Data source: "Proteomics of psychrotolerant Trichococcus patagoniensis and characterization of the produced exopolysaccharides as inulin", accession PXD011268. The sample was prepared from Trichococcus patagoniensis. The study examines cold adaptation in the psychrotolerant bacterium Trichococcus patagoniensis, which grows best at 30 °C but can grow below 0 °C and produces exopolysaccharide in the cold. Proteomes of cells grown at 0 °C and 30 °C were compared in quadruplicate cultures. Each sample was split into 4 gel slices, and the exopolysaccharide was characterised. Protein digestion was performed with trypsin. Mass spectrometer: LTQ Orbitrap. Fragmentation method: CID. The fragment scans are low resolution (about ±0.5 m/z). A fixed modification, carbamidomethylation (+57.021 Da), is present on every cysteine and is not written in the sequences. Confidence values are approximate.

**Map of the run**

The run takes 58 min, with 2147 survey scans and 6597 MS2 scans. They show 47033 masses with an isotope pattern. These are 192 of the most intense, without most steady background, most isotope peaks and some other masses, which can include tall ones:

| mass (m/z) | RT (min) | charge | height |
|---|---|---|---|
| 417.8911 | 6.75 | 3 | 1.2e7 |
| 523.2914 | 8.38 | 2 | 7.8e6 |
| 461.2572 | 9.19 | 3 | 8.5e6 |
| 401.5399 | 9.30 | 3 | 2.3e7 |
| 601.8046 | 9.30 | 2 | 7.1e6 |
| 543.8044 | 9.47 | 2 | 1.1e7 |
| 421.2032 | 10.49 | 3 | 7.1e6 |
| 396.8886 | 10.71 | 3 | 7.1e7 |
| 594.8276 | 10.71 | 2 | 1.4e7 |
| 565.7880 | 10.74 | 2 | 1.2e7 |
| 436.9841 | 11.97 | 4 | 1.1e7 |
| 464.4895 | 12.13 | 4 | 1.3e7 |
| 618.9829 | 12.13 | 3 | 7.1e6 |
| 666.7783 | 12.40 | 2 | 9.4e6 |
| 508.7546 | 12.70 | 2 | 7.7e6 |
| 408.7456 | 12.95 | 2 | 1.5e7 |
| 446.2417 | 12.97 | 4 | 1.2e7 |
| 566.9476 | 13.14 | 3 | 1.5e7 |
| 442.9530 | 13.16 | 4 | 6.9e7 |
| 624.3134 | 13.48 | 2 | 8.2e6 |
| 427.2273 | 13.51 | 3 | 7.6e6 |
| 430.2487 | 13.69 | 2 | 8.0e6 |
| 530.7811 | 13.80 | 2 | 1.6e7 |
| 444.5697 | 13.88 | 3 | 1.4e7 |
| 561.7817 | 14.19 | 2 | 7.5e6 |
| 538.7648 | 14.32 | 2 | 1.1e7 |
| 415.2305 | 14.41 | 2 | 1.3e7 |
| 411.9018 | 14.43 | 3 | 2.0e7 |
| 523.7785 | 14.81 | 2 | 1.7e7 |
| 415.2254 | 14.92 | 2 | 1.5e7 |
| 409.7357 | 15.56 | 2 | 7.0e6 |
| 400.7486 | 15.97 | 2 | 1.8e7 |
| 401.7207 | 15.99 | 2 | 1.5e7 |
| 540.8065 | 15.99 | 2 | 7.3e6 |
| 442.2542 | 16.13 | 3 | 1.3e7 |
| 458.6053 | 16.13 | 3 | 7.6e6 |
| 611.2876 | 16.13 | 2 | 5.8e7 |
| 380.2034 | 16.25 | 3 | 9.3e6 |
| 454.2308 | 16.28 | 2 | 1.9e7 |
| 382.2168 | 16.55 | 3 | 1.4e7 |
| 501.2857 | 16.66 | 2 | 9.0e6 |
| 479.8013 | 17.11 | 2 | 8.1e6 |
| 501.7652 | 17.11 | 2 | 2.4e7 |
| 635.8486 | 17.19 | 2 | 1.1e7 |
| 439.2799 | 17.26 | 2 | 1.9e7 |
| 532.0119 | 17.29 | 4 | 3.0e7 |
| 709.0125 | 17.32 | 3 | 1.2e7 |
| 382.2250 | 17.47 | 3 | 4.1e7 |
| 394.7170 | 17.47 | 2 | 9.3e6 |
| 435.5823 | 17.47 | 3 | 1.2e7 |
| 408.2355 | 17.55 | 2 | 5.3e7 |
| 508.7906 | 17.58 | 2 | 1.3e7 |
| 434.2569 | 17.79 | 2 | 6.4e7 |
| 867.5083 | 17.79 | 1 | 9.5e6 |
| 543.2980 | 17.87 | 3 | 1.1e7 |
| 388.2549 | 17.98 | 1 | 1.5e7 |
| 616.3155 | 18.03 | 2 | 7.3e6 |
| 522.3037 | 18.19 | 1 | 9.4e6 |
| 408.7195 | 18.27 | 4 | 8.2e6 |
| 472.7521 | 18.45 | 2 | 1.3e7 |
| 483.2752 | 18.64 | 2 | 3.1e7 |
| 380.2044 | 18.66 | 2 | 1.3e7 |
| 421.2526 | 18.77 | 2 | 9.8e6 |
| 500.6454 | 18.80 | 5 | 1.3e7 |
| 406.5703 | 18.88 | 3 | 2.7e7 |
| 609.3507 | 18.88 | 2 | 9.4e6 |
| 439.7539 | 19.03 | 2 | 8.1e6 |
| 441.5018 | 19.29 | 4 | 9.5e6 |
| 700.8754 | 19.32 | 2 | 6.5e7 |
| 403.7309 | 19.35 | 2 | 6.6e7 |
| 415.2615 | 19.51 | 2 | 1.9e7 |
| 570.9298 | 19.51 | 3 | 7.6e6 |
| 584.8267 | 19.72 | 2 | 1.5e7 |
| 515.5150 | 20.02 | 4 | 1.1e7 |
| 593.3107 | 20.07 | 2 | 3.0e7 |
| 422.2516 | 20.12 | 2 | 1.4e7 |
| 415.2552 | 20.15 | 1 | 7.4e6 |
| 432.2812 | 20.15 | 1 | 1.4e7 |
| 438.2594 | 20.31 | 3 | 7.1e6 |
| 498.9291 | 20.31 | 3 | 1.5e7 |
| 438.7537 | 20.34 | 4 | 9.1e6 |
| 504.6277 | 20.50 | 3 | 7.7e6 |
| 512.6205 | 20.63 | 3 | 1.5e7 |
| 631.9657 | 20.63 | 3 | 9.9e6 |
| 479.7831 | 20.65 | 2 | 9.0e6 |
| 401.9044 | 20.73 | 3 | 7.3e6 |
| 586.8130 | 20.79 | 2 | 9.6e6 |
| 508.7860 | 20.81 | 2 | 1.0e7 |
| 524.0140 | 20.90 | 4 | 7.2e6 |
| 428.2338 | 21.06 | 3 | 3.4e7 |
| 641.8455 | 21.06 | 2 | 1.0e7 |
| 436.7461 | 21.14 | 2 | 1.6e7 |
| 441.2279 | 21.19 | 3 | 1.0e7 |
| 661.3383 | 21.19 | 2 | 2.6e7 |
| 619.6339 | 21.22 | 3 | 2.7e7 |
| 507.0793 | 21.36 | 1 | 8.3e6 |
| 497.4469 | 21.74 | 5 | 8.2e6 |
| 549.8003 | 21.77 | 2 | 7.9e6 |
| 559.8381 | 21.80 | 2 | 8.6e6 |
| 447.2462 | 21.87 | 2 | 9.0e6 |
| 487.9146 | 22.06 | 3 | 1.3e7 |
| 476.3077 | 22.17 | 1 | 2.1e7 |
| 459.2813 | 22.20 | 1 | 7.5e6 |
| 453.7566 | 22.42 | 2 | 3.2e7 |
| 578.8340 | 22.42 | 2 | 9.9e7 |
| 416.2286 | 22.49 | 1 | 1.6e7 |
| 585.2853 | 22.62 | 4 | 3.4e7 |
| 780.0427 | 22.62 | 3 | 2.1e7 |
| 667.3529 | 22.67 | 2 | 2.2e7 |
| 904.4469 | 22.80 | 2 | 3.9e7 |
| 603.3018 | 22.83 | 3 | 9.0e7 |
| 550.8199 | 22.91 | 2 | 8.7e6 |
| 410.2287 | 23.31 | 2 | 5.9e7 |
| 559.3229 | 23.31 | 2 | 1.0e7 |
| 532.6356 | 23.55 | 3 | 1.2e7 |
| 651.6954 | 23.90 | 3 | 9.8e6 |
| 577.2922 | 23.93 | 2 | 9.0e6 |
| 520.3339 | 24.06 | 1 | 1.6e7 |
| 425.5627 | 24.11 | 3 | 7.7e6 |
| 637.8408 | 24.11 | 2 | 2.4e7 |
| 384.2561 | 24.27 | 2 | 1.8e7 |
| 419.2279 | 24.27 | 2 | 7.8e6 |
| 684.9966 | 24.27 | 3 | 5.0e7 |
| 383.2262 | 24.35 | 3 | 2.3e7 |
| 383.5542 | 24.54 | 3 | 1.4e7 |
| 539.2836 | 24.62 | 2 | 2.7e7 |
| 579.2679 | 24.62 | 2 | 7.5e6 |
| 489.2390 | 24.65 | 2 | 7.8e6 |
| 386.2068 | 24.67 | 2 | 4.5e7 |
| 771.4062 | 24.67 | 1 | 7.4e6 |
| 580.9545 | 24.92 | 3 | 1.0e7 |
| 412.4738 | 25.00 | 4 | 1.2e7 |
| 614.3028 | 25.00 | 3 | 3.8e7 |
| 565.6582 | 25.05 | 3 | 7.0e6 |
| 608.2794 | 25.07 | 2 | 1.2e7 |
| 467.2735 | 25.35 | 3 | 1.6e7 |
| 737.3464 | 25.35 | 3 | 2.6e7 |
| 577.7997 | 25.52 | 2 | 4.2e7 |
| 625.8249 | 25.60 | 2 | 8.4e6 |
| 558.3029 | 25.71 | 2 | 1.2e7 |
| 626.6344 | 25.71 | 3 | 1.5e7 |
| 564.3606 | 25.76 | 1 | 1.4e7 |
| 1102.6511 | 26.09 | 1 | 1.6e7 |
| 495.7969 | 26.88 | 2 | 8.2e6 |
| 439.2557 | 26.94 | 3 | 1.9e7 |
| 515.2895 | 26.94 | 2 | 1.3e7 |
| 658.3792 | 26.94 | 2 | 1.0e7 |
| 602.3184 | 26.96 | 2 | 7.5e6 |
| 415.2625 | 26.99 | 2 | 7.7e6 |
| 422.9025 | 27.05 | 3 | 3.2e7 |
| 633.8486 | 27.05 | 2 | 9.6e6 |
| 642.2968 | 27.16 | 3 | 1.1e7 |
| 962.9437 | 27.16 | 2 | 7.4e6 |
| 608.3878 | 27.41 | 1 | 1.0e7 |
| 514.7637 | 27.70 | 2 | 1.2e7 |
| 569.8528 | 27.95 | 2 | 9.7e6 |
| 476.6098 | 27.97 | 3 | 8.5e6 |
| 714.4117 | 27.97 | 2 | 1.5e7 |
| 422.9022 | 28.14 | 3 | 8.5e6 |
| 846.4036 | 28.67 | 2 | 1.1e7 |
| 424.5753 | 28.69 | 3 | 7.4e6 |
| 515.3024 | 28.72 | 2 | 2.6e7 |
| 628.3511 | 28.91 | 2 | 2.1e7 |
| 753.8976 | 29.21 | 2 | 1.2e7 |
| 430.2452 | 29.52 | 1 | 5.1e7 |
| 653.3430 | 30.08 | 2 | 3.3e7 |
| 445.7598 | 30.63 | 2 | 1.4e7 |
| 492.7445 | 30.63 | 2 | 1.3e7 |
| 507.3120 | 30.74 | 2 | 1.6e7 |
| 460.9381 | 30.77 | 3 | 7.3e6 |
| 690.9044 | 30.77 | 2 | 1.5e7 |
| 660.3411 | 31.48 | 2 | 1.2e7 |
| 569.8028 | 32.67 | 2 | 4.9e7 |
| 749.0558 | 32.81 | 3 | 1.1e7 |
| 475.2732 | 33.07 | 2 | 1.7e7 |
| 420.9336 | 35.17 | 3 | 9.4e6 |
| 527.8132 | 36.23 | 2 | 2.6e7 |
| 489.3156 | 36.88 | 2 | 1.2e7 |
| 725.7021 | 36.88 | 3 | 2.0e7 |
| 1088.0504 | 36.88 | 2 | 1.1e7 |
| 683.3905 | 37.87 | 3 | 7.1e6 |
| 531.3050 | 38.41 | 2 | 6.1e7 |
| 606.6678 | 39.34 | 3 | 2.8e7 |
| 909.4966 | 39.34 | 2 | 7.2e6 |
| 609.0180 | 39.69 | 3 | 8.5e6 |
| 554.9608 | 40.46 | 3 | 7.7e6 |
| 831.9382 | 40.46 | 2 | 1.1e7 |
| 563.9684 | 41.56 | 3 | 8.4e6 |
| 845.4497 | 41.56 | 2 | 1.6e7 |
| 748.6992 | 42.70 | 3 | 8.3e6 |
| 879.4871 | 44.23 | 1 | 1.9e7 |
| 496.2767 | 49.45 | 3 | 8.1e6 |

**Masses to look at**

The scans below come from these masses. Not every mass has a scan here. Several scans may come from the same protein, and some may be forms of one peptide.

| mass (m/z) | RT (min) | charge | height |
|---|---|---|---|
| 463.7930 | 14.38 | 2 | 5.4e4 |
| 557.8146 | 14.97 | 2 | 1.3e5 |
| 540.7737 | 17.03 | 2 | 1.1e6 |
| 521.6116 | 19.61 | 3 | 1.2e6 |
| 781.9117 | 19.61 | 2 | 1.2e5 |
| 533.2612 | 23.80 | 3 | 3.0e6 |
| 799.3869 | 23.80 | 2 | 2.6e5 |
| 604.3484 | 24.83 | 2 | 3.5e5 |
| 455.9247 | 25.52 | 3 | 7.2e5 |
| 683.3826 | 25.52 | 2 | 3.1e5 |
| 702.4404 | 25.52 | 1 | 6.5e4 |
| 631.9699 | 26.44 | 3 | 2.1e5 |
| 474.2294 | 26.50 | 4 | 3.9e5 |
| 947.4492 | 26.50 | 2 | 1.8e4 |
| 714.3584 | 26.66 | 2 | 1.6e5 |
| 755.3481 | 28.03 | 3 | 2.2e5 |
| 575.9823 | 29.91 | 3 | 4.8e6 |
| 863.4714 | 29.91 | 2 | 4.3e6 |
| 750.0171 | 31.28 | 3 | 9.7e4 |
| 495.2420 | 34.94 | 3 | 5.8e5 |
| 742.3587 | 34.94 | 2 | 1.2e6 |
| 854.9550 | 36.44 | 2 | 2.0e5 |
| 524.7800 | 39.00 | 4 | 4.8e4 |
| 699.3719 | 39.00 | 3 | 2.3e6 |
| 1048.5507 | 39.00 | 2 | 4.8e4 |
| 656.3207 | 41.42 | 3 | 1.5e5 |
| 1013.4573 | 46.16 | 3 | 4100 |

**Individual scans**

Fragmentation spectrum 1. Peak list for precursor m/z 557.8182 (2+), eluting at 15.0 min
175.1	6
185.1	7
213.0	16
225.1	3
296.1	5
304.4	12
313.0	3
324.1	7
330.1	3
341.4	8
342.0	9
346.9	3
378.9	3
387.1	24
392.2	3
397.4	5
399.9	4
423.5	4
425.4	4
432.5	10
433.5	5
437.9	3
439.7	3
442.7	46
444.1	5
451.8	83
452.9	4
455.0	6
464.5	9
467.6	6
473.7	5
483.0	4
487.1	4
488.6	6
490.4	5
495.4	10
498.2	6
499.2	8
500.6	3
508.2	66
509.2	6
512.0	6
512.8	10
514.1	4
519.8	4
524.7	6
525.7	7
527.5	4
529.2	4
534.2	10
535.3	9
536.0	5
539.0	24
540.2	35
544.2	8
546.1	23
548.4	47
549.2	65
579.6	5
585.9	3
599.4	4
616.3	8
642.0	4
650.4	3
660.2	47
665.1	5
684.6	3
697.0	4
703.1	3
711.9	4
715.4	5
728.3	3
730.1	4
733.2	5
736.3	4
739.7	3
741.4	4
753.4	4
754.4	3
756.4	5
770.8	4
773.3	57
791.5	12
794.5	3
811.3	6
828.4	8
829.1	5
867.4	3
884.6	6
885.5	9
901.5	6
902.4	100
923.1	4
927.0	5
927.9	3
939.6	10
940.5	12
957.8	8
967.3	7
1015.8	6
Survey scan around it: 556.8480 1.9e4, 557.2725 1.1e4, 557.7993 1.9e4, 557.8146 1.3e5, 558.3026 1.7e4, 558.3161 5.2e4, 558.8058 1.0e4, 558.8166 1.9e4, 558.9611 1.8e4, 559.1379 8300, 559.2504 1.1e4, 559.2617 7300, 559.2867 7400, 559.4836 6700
ID: VLELNNKER
Match confidence: high
Protein: Glycosyltransferase involved in cell wall biosynthesis (C8U37_10237, A0A2T5IQ29)
Marked peaks: 175.1 = y1, 185.1 = a2, 213.0 = b2, 324.1 = b3-18, 342.0 = b3, 387.1 = y6^2, 451.8 = y7^2, 508.2 = y8^2, 529.2 = y4-17, 546.1 = y4, 548.4 = precursor-18^2, 660.2 = y5, 773.3 = y6, 811.3 = b7, 885.5 = y7-17, 902.4 = y7, 940.5 = b8

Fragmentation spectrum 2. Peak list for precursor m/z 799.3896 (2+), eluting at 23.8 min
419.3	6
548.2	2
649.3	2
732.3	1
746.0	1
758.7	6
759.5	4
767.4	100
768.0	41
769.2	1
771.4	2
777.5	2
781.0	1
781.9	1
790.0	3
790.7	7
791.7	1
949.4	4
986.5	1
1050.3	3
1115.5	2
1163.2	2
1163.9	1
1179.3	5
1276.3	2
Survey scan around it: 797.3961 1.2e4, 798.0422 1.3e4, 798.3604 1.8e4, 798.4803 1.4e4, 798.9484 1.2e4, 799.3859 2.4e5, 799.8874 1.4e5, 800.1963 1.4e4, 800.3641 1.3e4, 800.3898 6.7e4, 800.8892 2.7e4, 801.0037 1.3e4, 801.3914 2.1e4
ID: RFDETNGETILM(ox)R
Match confidence: fairly high
Protein: Aspartyl/glutamyl-tRNA(Asn/Gln) amidotransferase subunit B (gatB, A0A2T5IMB8)
Marked peaks: 419.3 = b3, 1163.2 = b10, 1179.3 = y10

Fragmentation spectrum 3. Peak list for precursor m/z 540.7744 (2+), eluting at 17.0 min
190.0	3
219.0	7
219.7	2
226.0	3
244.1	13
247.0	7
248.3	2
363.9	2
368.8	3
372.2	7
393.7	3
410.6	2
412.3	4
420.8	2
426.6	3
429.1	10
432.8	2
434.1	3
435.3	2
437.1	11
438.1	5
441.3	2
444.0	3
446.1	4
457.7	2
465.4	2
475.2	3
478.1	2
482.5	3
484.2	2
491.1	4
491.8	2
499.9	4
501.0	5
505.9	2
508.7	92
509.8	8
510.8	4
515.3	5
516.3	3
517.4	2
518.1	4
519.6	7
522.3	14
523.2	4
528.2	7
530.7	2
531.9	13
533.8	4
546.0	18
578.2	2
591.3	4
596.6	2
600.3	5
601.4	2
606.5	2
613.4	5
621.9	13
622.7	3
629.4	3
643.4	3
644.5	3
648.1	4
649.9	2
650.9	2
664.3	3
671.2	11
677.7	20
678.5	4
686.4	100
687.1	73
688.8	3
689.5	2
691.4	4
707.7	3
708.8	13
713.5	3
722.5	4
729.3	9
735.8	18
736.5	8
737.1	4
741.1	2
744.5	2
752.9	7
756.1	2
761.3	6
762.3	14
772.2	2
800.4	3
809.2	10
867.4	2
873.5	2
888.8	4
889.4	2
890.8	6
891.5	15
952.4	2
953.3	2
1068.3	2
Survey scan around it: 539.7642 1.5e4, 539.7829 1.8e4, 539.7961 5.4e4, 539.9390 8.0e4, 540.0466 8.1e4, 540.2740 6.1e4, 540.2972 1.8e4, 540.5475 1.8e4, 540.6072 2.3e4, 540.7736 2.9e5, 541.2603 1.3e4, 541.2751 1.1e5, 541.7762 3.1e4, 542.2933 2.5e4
ID: (ac)-M(ox)ENLYKPK
Match confidence: fairly high
Protein: Glycosyltransferase involved in cell wall biosynthesis (C8U37_10237, A0A2T5IQ29)
Marked peaks: 190.0 = b1, 226.0 = y2-18, 244.1 = y2, 372.2 = y3, 528.2 = b4-18, 531.9 = precursor-18^2, 546.0 = b4, 762.3 = y6, 809.2 = a6, 891.5 = y7

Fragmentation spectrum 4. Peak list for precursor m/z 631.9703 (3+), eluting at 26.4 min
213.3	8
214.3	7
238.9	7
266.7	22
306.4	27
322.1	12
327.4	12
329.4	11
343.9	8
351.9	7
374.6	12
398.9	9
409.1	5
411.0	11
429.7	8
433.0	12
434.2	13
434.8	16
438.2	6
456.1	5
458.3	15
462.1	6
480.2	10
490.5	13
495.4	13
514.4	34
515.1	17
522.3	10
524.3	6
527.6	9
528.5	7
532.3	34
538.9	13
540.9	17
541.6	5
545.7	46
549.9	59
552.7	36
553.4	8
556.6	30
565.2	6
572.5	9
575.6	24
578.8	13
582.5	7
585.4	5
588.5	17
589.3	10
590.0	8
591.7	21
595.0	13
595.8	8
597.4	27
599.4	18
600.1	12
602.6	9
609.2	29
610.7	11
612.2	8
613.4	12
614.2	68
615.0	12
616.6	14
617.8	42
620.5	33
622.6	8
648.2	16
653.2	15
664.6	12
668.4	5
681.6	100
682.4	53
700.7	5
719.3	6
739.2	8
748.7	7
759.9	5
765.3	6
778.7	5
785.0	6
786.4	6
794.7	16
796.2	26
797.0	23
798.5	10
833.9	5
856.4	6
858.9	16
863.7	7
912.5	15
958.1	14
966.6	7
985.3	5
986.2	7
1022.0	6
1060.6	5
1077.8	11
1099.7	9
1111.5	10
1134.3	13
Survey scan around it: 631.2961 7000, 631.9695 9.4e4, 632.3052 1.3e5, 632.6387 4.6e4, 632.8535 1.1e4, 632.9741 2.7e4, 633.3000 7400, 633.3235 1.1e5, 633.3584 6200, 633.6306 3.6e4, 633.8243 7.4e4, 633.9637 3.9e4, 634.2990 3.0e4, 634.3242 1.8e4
ID: KTHNQGVFDAYTPEMR
Match confidence: high
Protein: Formate acetyltransferase (C8U37_10827, A0A2T5IKY9)
Marked peaks: 266.7 = y4^2, 434.2 = y7^2, 514.4 = b9^2, 532.3 = y4, 549.9 = b10^2, 565.2 = y9^2, 609.2 = b5, 648.2 = b6-18, 681.6 = b12^2, 765.3 = b7, 794.7 = b14^2, 796.2 = y6, 912.5 = b8

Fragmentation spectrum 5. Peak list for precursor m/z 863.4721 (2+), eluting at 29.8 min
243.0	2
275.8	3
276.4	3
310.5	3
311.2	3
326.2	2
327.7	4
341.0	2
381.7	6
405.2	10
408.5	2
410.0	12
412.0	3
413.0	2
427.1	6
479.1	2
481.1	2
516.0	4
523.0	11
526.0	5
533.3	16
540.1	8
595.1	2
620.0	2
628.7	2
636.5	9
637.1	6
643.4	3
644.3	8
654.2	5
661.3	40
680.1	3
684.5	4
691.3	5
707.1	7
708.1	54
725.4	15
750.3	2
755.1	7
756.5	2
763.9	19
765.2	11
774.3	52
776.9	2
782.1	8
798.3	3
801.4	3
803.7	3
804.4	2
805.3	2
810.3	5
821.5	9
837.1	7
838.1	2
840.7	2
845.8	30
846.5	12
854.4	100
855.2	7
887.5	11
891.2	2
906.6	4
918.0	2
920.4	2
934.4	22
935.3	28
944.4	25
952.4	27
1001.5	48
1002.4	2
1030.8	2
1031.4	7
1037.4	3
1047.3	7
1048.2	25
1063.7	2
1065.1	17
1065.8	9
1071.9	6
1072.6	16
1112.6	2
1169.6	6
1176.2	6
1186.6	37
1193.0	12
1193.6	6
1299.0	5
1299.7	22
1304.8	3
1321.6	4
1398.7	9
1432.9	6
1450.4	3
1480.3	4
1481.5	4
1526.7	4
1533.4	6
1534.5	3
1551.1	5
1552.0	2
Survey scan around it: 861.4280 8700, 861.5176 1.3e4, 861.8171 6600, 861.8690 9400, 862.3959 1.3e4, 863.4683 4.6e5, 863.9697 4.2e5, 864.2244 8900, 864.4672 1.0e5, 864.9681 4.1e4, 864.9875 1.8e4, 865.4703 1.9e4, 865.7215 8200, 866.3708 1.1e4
ID: QAQVLNAGGIIQQETR
Match confidence: high
Protein: Aspartyl/glutamyl-tRNA(Asn/Gln) amidotransferase subunit B (gatB, A0A2T5IMB8)
Marked peaks: 311.2 = b3-17, 405.2 = y3, 427.1 = b4, 533.3 = y4, 540.1 = b5, 644.3 = y5-17, 654.2 = b6, 661.3 = y5, 725.4 = b7, 763.9 = y14^2, 774.3 = y6, 821.5 = b9-18, 854.4 = precursor-18^2, 887.5 = y7, 934.4 = b10-18, 944.4 = y8, 952.4 = b10, 1001.5 = y9, 1002.4 = y9 M+1, 1072.6 = y10, 1169.6 = y11-17, 1186.6 = y11, 1193.6 = b12, 1299.7 = y12, 1321.6 = b13, 1398.7 = y13, 1526.7 = y14

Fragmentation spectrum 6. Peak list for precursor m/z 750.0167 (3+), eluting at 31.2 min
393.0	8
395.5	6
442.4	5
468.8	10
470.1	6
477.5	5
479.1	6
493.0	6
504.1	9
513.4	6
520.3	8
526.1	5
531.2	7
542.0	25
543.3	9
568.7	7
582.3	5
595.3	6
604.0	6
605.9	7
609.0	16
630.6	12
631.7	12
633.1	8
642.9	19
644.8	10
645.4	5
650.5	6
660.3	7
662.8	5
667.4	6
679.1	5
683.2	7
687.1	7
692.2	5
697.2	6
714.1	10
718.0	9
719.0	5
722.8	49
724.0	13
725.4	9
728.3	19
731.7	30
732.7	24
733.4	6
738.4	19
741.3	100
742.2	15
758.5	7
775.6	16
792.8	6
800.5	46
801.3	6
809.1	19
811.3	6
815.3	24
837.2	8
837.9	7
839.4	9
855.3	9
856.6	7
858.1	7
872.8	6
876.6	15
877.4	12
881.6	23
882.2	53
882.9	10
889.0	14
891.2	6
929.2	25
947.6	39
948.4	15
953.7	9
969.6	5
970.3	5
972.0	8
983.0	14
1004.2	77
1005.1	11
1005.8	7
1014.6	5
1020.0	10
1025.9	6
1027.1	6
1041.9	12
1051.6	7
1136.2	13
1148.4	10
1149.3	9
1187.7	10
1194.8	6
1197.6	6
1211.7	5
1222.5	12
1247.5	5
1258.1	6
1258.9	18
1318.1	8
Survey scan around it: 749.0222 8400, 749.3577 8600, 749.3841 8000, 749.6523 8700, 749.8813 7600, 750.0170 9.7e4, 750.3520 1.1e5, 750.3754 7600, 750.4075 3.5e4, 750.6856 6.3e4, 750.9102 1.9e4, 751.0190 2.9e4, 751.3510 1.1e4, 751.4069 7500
ID: QIIMYTDVSDVKMEEGSM(ox)R
Match confidence: fairly high
Other candidates: QIIMYTDVSDVKM(ox)EEGSMR, very low
The peaks do not settle the modification site.
Protein: Aspartyl/glutamyl-tRNA(Asn/Gln) amidotransferase subunit B (gatB, A0A2T5IMB8)
Marked peaks, taking the likeliest candidate: 542.0 = y9^2, 595.3 = y5, 642.9 = y11^2, 733.4 = b6-17, 800.5 = y14^2, 855.3 = y7, 882.2 = y15^2, 882.9 = b15-18^2, 947.6 = y16^2, 1004.2 = y17^2, 1197.6 = y10

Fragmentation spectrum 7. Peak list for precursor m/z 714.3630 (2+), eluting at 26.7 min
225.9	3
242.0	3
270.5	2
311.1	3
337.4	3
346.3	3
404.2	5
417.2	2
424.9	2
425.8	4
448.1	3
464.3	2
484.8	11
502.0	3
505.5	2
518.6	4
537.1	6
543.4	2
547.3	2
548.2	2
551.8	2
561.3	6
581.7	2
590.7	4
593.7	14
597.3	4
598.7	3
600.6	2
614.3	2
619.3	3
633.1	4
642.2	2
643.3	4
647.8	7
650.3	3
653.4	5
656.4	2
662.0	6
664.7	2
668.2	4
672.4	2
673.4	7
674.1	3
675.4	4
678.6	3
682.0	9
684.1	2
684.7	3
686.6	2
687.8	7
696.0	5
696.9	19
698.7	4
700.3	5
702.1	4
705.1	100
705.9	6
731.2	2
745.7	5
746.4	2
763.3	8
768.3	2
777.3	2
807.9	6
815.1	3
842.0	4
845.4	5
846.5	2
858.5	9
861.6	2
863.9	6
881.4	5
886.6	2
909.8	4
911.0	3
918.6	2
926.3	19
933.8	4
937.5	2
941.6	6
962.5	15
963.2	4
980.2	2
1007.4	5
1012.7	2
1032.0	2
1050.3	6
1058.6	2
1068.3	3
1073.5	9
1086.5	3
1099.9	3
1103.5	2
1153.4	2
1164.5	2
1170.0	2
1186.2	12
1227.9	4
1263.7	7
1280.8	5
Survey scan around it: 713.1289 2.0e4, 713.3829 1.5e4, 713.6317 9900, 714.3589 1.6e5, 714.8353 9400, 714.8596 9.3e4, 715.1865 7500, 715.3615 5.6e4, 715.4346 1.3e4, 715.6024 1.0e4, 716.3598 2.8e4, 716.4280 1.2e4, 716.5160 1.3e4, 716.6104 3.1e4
ID: QIIM(ox)YTDVSDVK
Match confidence: high
Protein: Aspartyl/glutamyl-tRNA(Asn/Gln) amidotransferase subunit B (gatB, A0A2T5IMB8)
Marked peaks: 242.0 = b2, 448.1 = y4, 593.7 = y10^2, 705.1 = precursor-18^2, 763.3 = y7, 926.3 = y8, 962.5 = b8-18, 963.2 = b8-17, 1050.3 = b9-17, 1073.5 = y9, 1164.5 = b10-18, 1186.2 = y10

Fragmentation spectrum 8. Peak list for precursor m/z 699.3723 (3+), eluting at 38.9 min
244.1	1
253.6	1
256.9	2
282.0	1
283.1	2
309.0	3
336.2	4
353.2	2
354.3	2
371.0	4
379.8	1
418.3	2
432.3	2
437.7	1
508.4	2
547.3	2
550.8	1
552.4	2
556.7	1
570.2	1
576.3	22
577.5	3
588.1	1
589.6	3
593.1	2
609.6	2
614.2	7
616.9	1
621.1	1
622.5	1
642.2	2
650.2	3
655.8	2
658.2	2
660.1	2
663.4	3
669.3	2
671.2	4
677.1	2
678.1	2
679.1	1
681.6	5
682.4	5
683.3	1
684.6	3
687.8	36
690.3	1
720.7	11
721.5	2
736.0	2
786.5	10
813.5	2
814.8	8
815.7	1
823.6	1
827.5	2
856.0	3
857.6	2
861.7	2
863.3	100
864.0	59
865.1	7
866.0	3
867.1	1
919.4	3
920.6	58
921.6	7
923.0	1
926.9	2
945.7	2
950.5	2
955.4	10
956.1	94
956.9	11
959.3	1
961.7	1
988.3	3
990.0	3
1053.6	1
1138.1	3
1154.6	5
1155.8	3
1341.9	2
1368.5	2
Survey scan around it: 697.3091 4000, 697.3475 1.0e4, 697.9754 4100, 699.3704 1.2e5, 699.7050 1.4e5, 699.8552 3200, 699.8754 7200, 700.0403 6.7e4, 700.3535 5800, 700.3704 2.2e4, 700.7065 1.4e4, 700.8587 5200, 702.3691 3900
ID: GQANPGMVNQLLAQELEKR
Match confidence: high
Protein: Aspartyl/glutamyl-tRNA(Asn/Gln) amidotransferase subunit B (gatB, A0A2T5IMB8)
Marked peaks: 371.0 = b4, 432.3 = y3, 576.3 = y15^3, 720.7 = y12^2, 786.5 = y13^2, 814.8 = y14^2, 863.3 = y15^2, 920.6 = y16^2, 956.1 = y17^2

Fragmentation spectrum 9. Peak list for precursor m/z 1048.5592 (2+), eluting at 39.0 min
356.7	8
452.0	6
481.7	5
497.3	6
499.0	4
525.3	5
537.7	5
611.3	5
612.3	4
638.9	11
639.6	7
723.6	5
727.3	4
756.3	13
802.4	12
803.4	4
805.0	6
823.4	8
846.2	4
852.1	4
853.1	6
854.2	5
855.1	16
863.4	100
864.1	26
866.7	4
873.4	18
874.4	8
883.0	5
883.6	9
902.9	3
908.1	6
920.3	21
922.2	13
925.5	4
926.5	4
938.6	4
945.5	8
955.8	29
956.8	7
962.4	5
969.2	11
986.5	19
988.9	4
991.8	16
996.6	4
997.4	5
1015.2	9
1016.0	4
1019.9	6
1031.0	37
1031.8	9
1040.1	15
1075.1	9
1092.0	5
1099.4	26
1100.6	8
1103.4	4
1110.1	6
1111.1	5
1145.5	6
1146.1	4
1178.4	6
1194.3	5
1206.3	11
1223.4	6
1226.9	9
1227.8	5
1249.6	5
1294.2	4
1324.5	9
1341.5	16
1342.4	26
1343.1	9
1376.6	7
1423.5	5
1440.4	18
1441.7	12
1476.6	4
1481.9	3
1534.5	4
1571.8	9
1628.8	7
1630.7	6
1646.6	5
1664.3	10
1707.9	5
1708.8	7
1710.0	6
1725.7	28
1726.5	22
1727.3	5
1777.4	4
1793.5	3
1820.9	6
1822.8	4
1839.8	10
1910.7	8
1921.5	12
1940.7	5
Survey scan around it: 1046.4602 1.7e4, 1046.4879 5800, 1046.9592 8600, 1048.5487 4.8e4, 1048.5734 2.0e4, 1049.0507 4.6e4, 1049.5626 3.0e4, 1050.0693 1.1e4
The same neutral mass as scan 8, at another charge and at about the same time. Recurring here: scan 8's y15^2, y16^2 and y17^2.
ID: GQANPGMVNQLLAQELEKR
Match confidence: high
Protein: Aspartyl/glutamyl-tRNA(Asn/Gln) amidotransferase subunit B (gatB, A0A2T5IMB8)
Marked peaks: 638.9 = b7-17, 727.3 = a8, 802.4 = y6, 803.4 = y6 M+1, 852.1 = b9-17, 863.4 = y15^2, 873.4 = y7, 874.4 = y7 M+1, 920.3 = y16^2, 955.8 = y17^2, 969.2 = y8-17 or a10, 986.5 = y8, 997.4 = b10, 1019.9 = y18^2, 1099.4 = y9, 1100.6 = y9 M+1, 1206.3 = b12-17, 1223.4 = b12, 1324.5 = y11-17, 1341.5 = y11, 1440.4 = y12, 1534.5 = b15-17, 1571.8 = y13, 1628.8 = y14, 1646.6 = b16-18, 1707.9 = y15-18, 1708.8 = y15-17, 1725.7 = y15, 1793.5 = b17, 1822.8 = y16-17, 1839.8 = y16, 1910.7 = y17

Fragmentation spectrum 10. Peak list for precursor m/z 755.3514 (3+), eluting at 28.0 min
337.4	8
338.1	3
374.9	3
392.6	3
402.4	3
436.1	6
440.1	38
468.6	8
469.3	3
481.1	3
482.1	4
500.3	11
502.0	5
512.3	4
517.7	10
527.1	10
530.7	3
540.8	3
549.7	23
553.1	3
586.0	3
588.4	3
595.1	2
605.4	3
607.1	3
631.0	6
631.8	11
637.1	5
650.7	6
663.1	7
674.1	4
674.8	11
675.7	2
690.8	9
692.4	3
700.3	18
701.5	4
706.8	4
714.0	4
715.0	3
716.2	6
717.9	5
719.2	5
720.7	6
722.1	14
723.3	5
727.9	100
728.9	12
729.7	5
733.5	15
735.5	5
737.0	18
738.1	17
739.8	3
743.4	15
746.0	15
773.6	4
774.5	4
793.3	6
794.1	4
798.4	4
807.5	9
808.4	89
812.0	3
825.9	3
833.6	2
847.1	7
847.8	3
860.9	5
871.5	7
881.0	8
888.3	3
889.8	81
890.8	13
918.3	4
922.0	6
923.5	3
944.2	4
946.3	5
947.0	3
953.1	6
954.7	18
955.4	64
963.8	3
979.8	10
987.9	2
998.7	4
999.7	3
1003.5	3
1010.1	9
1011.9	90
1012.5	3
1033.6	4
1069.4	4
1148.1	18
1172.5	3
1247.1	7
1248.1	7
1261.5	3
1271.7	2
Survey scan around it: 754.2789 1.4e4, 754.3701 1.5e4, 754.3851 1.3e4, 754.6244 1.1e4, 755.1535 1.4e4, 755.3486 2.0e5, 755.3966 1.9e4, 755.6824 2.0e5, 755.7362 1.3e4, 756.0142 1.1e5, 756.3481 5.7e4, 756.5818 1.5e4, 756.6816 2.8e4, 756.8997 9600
Against scan 6, the neutral mass is about 16.00 Da heavier. Shifted by that mass, divided by the ion's charge: that scan's y9^2 to 549.7, y14^2 to 808.4, y15^2 to 889.8, y16^2 to 955.4, y17^2 to 1011.9.
ID: QIIMYTDVSDVKM(ox)EEGSM(ox)R
Match confidence: high
Protein: Aspartyl/glutamyl-tRNA(Asn/Gln) amidotransferase subunit B (gatB, A0A2T5IMB8)
Marked peaks: 337.4 = b3-18, 500.3 = y8^2, 549.7 = y9^2, 700.3 = y12^2, 733.5 = b6-17, 808.4 = y14^2, 881.0 = y15-18^2, 889.8 = y15^2, 955.4 = y16^2, 1011.9 = y17^2

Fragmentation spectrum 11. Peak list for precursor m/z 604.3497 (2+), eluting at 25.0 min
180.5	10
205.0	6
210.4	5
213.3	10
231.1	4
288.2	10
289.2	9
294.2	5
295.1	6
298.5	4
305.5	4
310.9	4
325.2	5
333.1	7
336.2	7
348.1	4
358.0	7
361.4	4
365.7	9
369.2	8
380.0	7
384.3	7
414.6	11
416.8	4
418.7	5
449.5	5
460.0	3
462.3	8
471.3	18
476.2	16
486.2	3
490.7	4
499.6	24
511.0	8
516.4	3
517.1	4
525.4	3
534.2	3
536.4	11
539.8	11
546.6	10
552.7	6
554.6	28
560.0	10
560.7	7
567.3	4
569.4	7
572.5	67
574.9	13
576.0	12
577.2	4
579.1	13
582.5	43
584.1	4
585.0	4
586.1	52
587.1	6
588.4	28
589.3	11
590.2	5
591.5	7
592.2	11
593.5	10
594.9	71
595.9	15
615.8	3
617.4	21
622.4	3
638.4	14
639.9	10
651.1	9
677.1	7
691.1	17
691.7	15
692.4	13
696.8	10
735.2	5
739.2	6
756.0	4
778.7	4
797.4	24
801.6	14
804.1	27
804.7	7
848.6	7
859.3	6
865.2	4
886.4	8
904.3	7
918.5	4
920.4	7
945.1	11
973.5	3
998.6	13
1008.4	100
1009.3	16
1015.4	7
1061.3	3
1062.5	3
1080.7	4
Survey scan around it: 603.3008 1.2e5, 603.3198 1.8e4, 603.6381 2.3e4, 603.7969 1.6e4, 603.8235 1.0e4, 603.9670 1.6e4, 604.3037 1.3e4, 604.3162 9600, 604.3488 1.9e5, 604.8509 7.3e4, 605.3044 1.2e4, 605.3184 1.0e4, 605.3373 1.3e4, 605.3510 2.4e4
ID: AKGFLVGQIM(ox)K
Match confidence: high
Protein: Aspartyl/glutamyl-tRNA(Asn/Gln) amidotransferase subunit B (gatB, A0A2T5IMB8)
Marked peaks: 294.2 = y2, 476.2 = y8^2, 592.2 = y5, 594.9 = precursor-18^2, 691.1 = y6, 804.1 = y7, 1008.4 = y9, 1009.3 = y9 M+1, 1061.3 = b10

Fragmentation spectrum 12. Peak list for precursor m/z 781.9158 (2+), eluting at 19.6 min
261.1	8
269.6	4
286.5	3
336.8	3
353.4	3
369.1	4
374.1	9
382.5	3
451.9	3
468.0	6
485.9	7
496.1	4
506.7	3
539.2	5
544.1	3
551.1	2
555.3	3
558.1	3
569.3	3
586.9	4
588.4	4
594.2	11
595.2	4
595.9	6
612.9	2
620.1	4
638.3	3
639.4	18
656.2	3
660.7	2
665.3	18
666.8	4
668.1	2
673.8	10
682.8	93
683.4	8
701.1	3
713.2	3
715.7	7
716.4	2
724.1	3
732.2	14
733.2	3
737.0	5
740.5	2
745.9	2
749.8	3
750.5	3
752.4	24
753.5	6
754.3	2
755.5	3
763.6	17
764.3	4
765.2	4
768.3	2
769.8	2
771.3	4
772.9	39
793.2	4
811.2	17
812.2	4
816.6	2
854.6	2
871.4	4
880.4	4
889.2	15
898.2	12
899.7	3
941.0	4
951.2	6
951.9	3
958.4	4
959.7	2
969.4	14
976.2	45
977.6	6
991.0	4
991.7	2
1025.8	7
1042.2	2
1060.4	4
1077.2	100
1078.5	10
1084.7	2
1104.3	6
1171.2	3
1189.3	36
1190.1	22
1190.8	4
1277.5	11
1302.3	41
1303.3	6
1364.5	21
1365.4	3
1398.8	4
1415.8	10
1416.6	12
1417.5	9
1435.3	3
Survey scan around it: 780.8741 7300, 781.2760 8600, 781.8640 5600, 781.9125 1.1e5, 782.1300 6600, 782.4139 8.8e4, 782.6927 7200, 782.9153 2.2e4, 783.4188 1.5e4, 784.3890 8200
ID: VVSSITSHSAGYLNK
Match confidence: high
Protein: Formate acetyltransferase (C8U37_10827, A0A2T5IKY9)
Marked peaks: 261.1 = y2, 374.1 = y3, 468.0 = b5-18, 569.3 = b6-18, 594.2 = y5, 595.2 = y5 M+1, 639.4 = y12^2, 656.2 = b7-18, 665.3 = y6, 673.8 = y13-18^2, 682.8 = y13^2, 732.2 = y14^2, 752.4 = y7, 753.5 = y7 M+1, 772.9 = precursor-18^2, 793.2 = b8-18, 811.2 = b8, 812.2 = b8 M+1, 880.4 = b9-18, 889.2 = y8, 898.2 = b9, 958.4 = y9-18, 969.4 = b10, 976.2 = y9, 1060.4 = y10-17, 1077.2 = y10, 1189.3 = b12, 1277.5 = y12, 1302.3 = b13, 1303.3 = b13 M+1, 1364.5 = y13, 1365.4 = y13 M+1, 1416.6 = b14, 1417.5 = b14 M+1

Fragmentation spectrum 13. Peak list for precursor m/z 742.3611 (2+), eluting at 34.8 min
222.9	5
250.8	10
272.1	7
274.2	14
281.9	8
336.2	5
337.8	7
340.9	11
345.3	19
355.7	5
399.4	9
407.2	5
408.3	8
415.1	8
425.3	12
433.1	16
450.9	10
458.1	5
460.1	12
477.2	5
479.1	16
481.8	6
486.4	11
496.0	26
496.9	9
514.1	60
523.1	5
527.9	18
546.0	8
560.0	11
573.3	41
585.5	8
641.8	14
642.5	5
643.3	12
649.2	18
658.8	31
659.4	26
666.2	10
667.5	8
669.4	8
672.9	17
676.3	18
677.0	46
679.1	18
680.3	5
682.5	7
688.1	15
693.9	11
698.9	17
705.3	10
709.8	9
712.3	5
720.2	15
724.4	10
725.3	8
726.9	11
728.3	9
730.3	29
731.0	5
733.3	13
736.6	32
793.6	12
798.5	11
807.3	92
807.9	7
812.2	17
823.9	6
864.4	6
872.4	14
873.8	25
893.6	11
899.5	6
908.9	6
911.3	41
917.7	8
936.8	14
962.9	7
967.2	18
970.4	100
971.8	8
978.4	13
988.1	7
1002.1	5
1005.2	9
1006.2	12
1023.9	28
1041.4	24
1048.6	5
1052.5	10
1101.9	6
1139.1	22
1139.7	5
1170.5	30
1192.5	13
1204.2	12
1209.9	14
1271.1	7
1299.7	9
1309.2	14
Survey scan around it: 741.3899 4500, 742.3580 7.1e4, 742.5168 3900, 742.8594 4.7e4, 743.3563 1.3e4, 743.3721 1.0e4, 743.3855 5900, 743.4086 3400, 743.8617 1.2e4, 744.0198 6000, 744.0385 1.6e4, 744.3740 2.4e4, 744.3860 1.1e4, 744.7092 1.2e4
ID: SPEEAYAYLDAVR
Match confidence: high
Protein: Aspartyl/glutamyl-tRNA(Asn/Gln) amidotransferase subunit B (gatB, A0A2T5IMB8)
Marked peaks: 274.2 = y2, 415.1 = a4, 460.1 = y4, 496.0 = b5-18, 496.9 = b5-18 M+1, 514.1 = b5, 573.3 = y5, 649.2 = a6, 677.0 = b6, 698.9 = y12^2, 720.2 = a7, 730.3 = b7-18, 733.3 = precursor-18^2, 807.3 = y7, 911.3 = b8, 970.4 = y8, 1041.4 = y9, 1170.5 = y10

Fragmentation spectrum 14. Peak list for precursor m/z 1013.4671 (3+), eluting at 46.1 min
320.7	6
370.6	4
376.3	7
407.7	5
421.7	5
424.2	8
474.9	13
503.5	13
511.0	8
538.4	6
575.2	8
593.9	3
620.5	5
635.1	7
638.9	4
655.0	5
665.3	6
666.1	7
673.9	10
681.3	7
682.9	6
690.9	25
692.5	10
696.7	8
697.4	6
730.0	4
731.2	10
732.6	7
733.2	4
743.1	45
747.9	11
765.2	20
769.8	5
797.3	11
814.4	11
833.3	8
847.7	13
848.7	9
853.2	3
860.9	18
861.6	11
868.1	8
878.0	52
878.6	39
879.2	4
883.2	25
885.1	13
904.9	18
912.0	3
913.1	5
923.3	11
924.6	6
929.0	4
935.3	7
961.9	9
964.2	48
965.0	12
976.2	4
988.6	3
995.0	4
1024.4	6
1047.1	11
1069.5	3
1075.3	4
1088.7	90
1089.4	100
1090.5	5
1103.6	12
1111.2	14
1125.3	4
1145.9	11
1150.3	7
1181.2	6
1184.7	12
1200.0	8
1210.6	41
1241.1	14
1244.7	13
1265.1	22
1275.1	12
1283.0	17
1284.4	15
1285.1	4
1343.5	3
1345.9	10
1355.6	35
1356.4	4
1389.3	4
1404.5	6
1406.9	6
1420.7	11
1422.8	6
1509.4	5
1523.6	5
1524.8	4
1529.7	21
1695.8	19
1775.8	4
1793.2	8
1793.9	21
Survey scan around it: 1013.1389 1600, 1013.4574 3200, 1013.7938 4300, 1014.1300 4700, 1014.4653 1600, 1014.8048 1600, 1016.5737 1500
ID: TPEYQELYSGDPQWVTESIAGMAHDGR selected as M+1
Match confidence: medium
Other candidates: TPEYQELYSGDPQ(deam)WVTESIAGMAHDGR, very low
Either deamidation, or the instrument picked a heavier isotope.
Protein: Formate acetyltransferase (C8U37_10827, A0A2T5IKY9)
Marked peaks, taking the likeliest candidate: 407.7 = y8^2, 690.9 = b12^2, 731.2 = b6-17, 743.1 = y7, 765.2 = y14^2, 797.3 = y8-17, 814.4 = y8, 833.3 = a7, 847.7 = b14^2, 878.0 = y16^2, 935.3 = y17^2, 964.2 = y18^2, 1024.4 = b8, 1047.1 = b18-18^2, 1089.4 = y20^2, 1103.6 = b19-18^2, 1111.2 = b9, 1145.9 = y21^2, 1150.3 = b10-18, 1244.7 = y12, 1265.1 = y23-18^2, 1343.5 = y13, 1345.9 = b24^2, 1355.6 = y24^2, 1529.7 = y14, 1793.9 = b15

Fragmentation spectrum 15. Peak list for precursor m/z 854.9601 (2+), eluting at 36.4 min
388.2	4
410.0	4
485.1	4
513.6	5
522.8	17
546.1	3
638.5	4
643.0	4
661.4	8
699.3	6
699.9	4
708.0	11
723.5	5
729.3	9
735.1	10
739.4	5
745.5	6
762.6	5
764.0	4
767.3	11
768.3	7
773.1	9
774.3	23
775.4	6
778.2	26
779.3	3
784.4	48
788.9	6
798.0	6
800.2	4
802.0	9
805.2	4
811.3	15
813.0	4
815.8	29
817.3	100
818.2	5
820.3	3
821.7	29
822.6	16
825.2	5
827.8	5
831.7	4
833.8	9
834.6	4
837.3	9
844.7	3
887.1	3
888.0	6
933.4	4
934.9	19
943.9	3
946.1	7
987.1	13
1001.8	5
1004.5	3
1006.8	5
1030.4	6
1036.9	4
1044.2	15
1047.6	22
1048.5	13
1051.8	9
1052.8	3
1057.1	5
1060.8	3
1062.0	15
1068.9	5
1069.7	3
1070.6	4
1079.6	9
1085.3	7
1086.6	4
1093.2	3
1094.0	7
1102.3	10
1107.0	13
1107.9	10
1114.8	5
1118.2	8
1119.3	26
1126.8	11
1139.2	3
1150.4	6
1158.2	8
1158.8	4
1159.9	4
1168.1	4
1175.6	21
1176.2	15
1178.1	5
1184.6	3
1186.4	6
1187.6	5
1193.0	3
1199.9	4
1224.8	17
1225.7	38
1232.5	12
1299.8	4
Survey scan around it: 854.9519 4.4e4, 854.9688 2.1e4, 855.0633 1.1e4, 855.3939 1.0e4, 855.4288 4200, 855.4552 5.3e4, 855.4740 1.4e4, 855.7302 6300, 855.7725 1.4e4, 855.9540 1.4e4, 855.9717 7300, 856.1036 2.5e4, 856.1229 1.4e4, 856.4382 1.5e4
Compared with scan 5, the neutral mass is about 17.02 Da lighter. The peaks in common include scan 5's y6 and y11. Shifted by that mass: that scan's b4 to 410.0, b5 to 522.8, b7 to 708.0, b12 to 1176.2.
ID: (pyro)-QAQVLNAGGIIQQETR
Match confidence: fairly high
Protein: Aspartyl/glutamyl-tRNA(Asn/Gln) amidotransferase subunit B (gatB, A0A2T5IMB8)
Marked peaks: 410.0 = b4, 522.8 = b5, 708.0 = b7, 774.3 = y6, 775.4 = y6 M+1, 805.2 = b9-17, 1030.4 = b11-18, 1176.2 = b12, 1186.4 = y11

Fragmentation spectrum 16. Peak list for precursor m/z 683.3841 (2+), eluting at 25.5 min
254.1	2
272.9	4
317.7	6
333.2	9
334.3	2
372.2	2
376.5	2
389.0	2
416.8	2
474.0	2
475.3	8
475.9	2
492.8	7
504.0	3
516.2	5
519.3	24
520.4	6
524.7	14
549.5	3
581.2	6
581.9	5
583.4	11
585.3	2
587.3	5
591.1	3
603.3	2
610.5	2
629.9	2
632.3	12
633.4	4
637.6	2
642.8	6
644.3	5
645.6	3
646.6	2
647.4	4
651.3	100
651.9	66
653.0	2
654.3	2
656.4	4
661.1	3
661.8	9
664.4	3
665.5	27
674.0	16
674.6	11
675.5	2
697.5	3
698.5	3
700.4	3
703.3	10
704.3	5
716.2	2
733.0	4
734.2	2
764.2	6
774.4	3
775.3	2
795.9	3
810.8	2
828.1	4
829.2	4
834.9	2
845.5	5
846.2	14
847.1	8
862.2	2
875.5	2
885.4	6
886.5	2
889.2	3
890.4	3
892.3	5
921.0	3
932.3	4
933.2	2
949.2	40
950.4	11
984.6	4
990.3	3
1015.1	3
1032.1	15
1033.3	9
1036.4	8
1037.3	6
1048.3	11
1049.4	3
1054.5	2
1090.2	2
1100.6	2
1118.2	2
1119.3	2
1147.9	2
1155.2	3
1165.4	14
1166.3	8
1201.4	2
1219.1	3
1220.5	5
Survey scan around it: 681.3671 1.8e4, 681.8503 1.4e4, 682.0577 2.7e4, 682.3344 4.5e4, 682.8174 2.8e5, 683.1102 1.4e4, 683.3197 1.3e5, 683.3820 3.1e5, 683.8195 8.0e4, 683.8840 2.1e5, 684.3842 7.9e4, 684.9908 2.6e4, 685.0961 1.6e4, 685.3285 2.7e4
ID: GFLVGQIM(ox)KQTK
Match confidence: high
Protein: Aspartyl/glutamyl-tRNA(Asn/Gln) amidotransferase subunit B (gatB, A0A2T5IMB8)
Marked peaks: 389.0 = a4, 504.0 = y4, 524.7 = y9^2, 651.3 = y5, 674.0 = precursor-18^2, 764.2 = y6, 892.3 = y7, 932.3 = y8-17, 933.2 = y8-17 M+1, 949.2 = y8, 950.4 = y8 M+1, 990.3 = b9, 1048.3 = y9, 1049.4 = y9 M+1

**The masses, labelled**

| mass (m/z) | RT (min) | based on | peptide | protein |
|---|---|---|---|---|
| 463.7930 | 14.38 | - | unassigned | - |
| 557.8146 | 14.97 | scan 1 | VLELNNKER | Glycosyltransferase involved in cell wall biosynthesis (A0A2T5IQ29) |
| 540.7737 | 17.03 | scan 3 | (ac)-M(ox)ENLYKPK | Glycosyltransferase involved in cell wall biosynthesis (A0A2T5IQ29) |
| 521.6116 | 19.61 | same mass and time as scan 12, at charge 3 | VVSSITSHSAGYLNK | Formate acetyltransferase (A0A2T5IKY9) |
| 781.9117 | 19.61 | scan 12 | VVSSITSHSAGYLNK | Formate acetyltransferase (A0A2T5IKY9) |
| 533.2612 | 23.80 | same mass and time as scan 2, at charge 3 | RFDETNGETILM(ox)R | gatB |
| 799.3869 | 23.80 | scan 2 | RFDETNGETILM(ox)R | gatB |
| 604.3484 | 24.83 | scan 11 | AKGFLVGQIM(ox)K | gatB |
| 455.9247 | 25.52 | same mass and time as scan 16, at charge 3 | GFLVGQIM(ox)KQTK | gatB |
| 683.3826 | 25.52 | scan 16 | GFLVGQIM(ox)KQTK | gatB |
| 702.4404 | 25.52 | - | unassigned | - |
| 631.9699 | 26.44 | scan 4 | KTHNQGVFDAYTPEMR | Formate acetyltransferase (A0A2T5IKY9) |
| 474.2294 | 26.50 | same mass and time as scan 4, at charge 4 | KTHNQGVFDAYTPEMR | Formate acetyltransferase (A0A2T5IKY9) |
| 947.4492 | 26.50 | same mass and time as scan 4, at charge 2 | KTHNQGVFDAYTPEMR | Formate acetyltransferase (A0A2T5IKY9) |
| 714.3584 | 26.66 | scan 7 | QIIM(ox)YTDVSDVK | gatB |
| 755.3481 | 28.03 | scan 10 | QIIMYTDVSDVKM(ox)EEGSM(ox)R | gatB |
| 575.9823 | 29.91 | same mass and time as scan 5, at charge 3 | QAQVLNAGGIIQQETR | gatB |
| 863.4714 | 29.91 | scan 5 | QAQVLNAGGIIQQETR | gatB |
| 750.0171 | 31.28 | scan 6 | QIIMYTDVSDVKMEEGSM(ox)R (site uncertain) | gatB |
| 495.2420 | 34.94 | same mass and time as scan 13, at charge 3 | SPEEAYAYLDAVR | gatB |
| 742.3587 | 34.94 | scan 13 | SPEEAYAYLDAVR | gatB |
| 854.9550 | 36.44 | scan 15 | (pyro)-QAQVLNAGGIIQQETR | gatB |
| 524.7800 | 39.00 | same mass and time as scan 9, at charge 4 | GQANPGMVNQLLAQELEKR | gatB |
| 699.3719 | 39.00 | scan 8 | GQANPGMVNQLLAQELEKR | gatB |
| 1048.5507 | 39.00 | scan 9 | GQANPGMVNQLLAQELEKR | gatB |
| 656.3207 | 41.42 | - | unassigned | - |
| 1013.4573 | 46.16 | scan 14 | TPEYQELYSGDPQWVTESIAGMAHDGR selected as M+1 (uncertain) | Formate acetyltransferase (A0A2T5IKY9) |

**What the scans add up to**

- Scans 1 and 3: 2 peptides of Glycosyltransferase involved in cell wall biosynthesis (C8U37_10237, A0A2T5IQ29). These scans cover residues 1-8 and 190-198 of its 396 residues.
- Scans 2, 5, 6, 7, 8, 9, 10, 11, 13, 15 and 16: 8 peptides of Aspartyl/glutamyl-tRNA(Asn/Gln) amidotransferase subunit B (gatB, A0A2T5IMB8). These scans cover residues 160-191, 232-260 and 444-476 of its 476 residues.
- Scans 4, 12 and 14: 3 peptides of Formate acetyltransferase (C8U37_10827, A0A2T5IKY9). These scans cover residues 70-84, 135-150 and 309-335 of its 742 residues.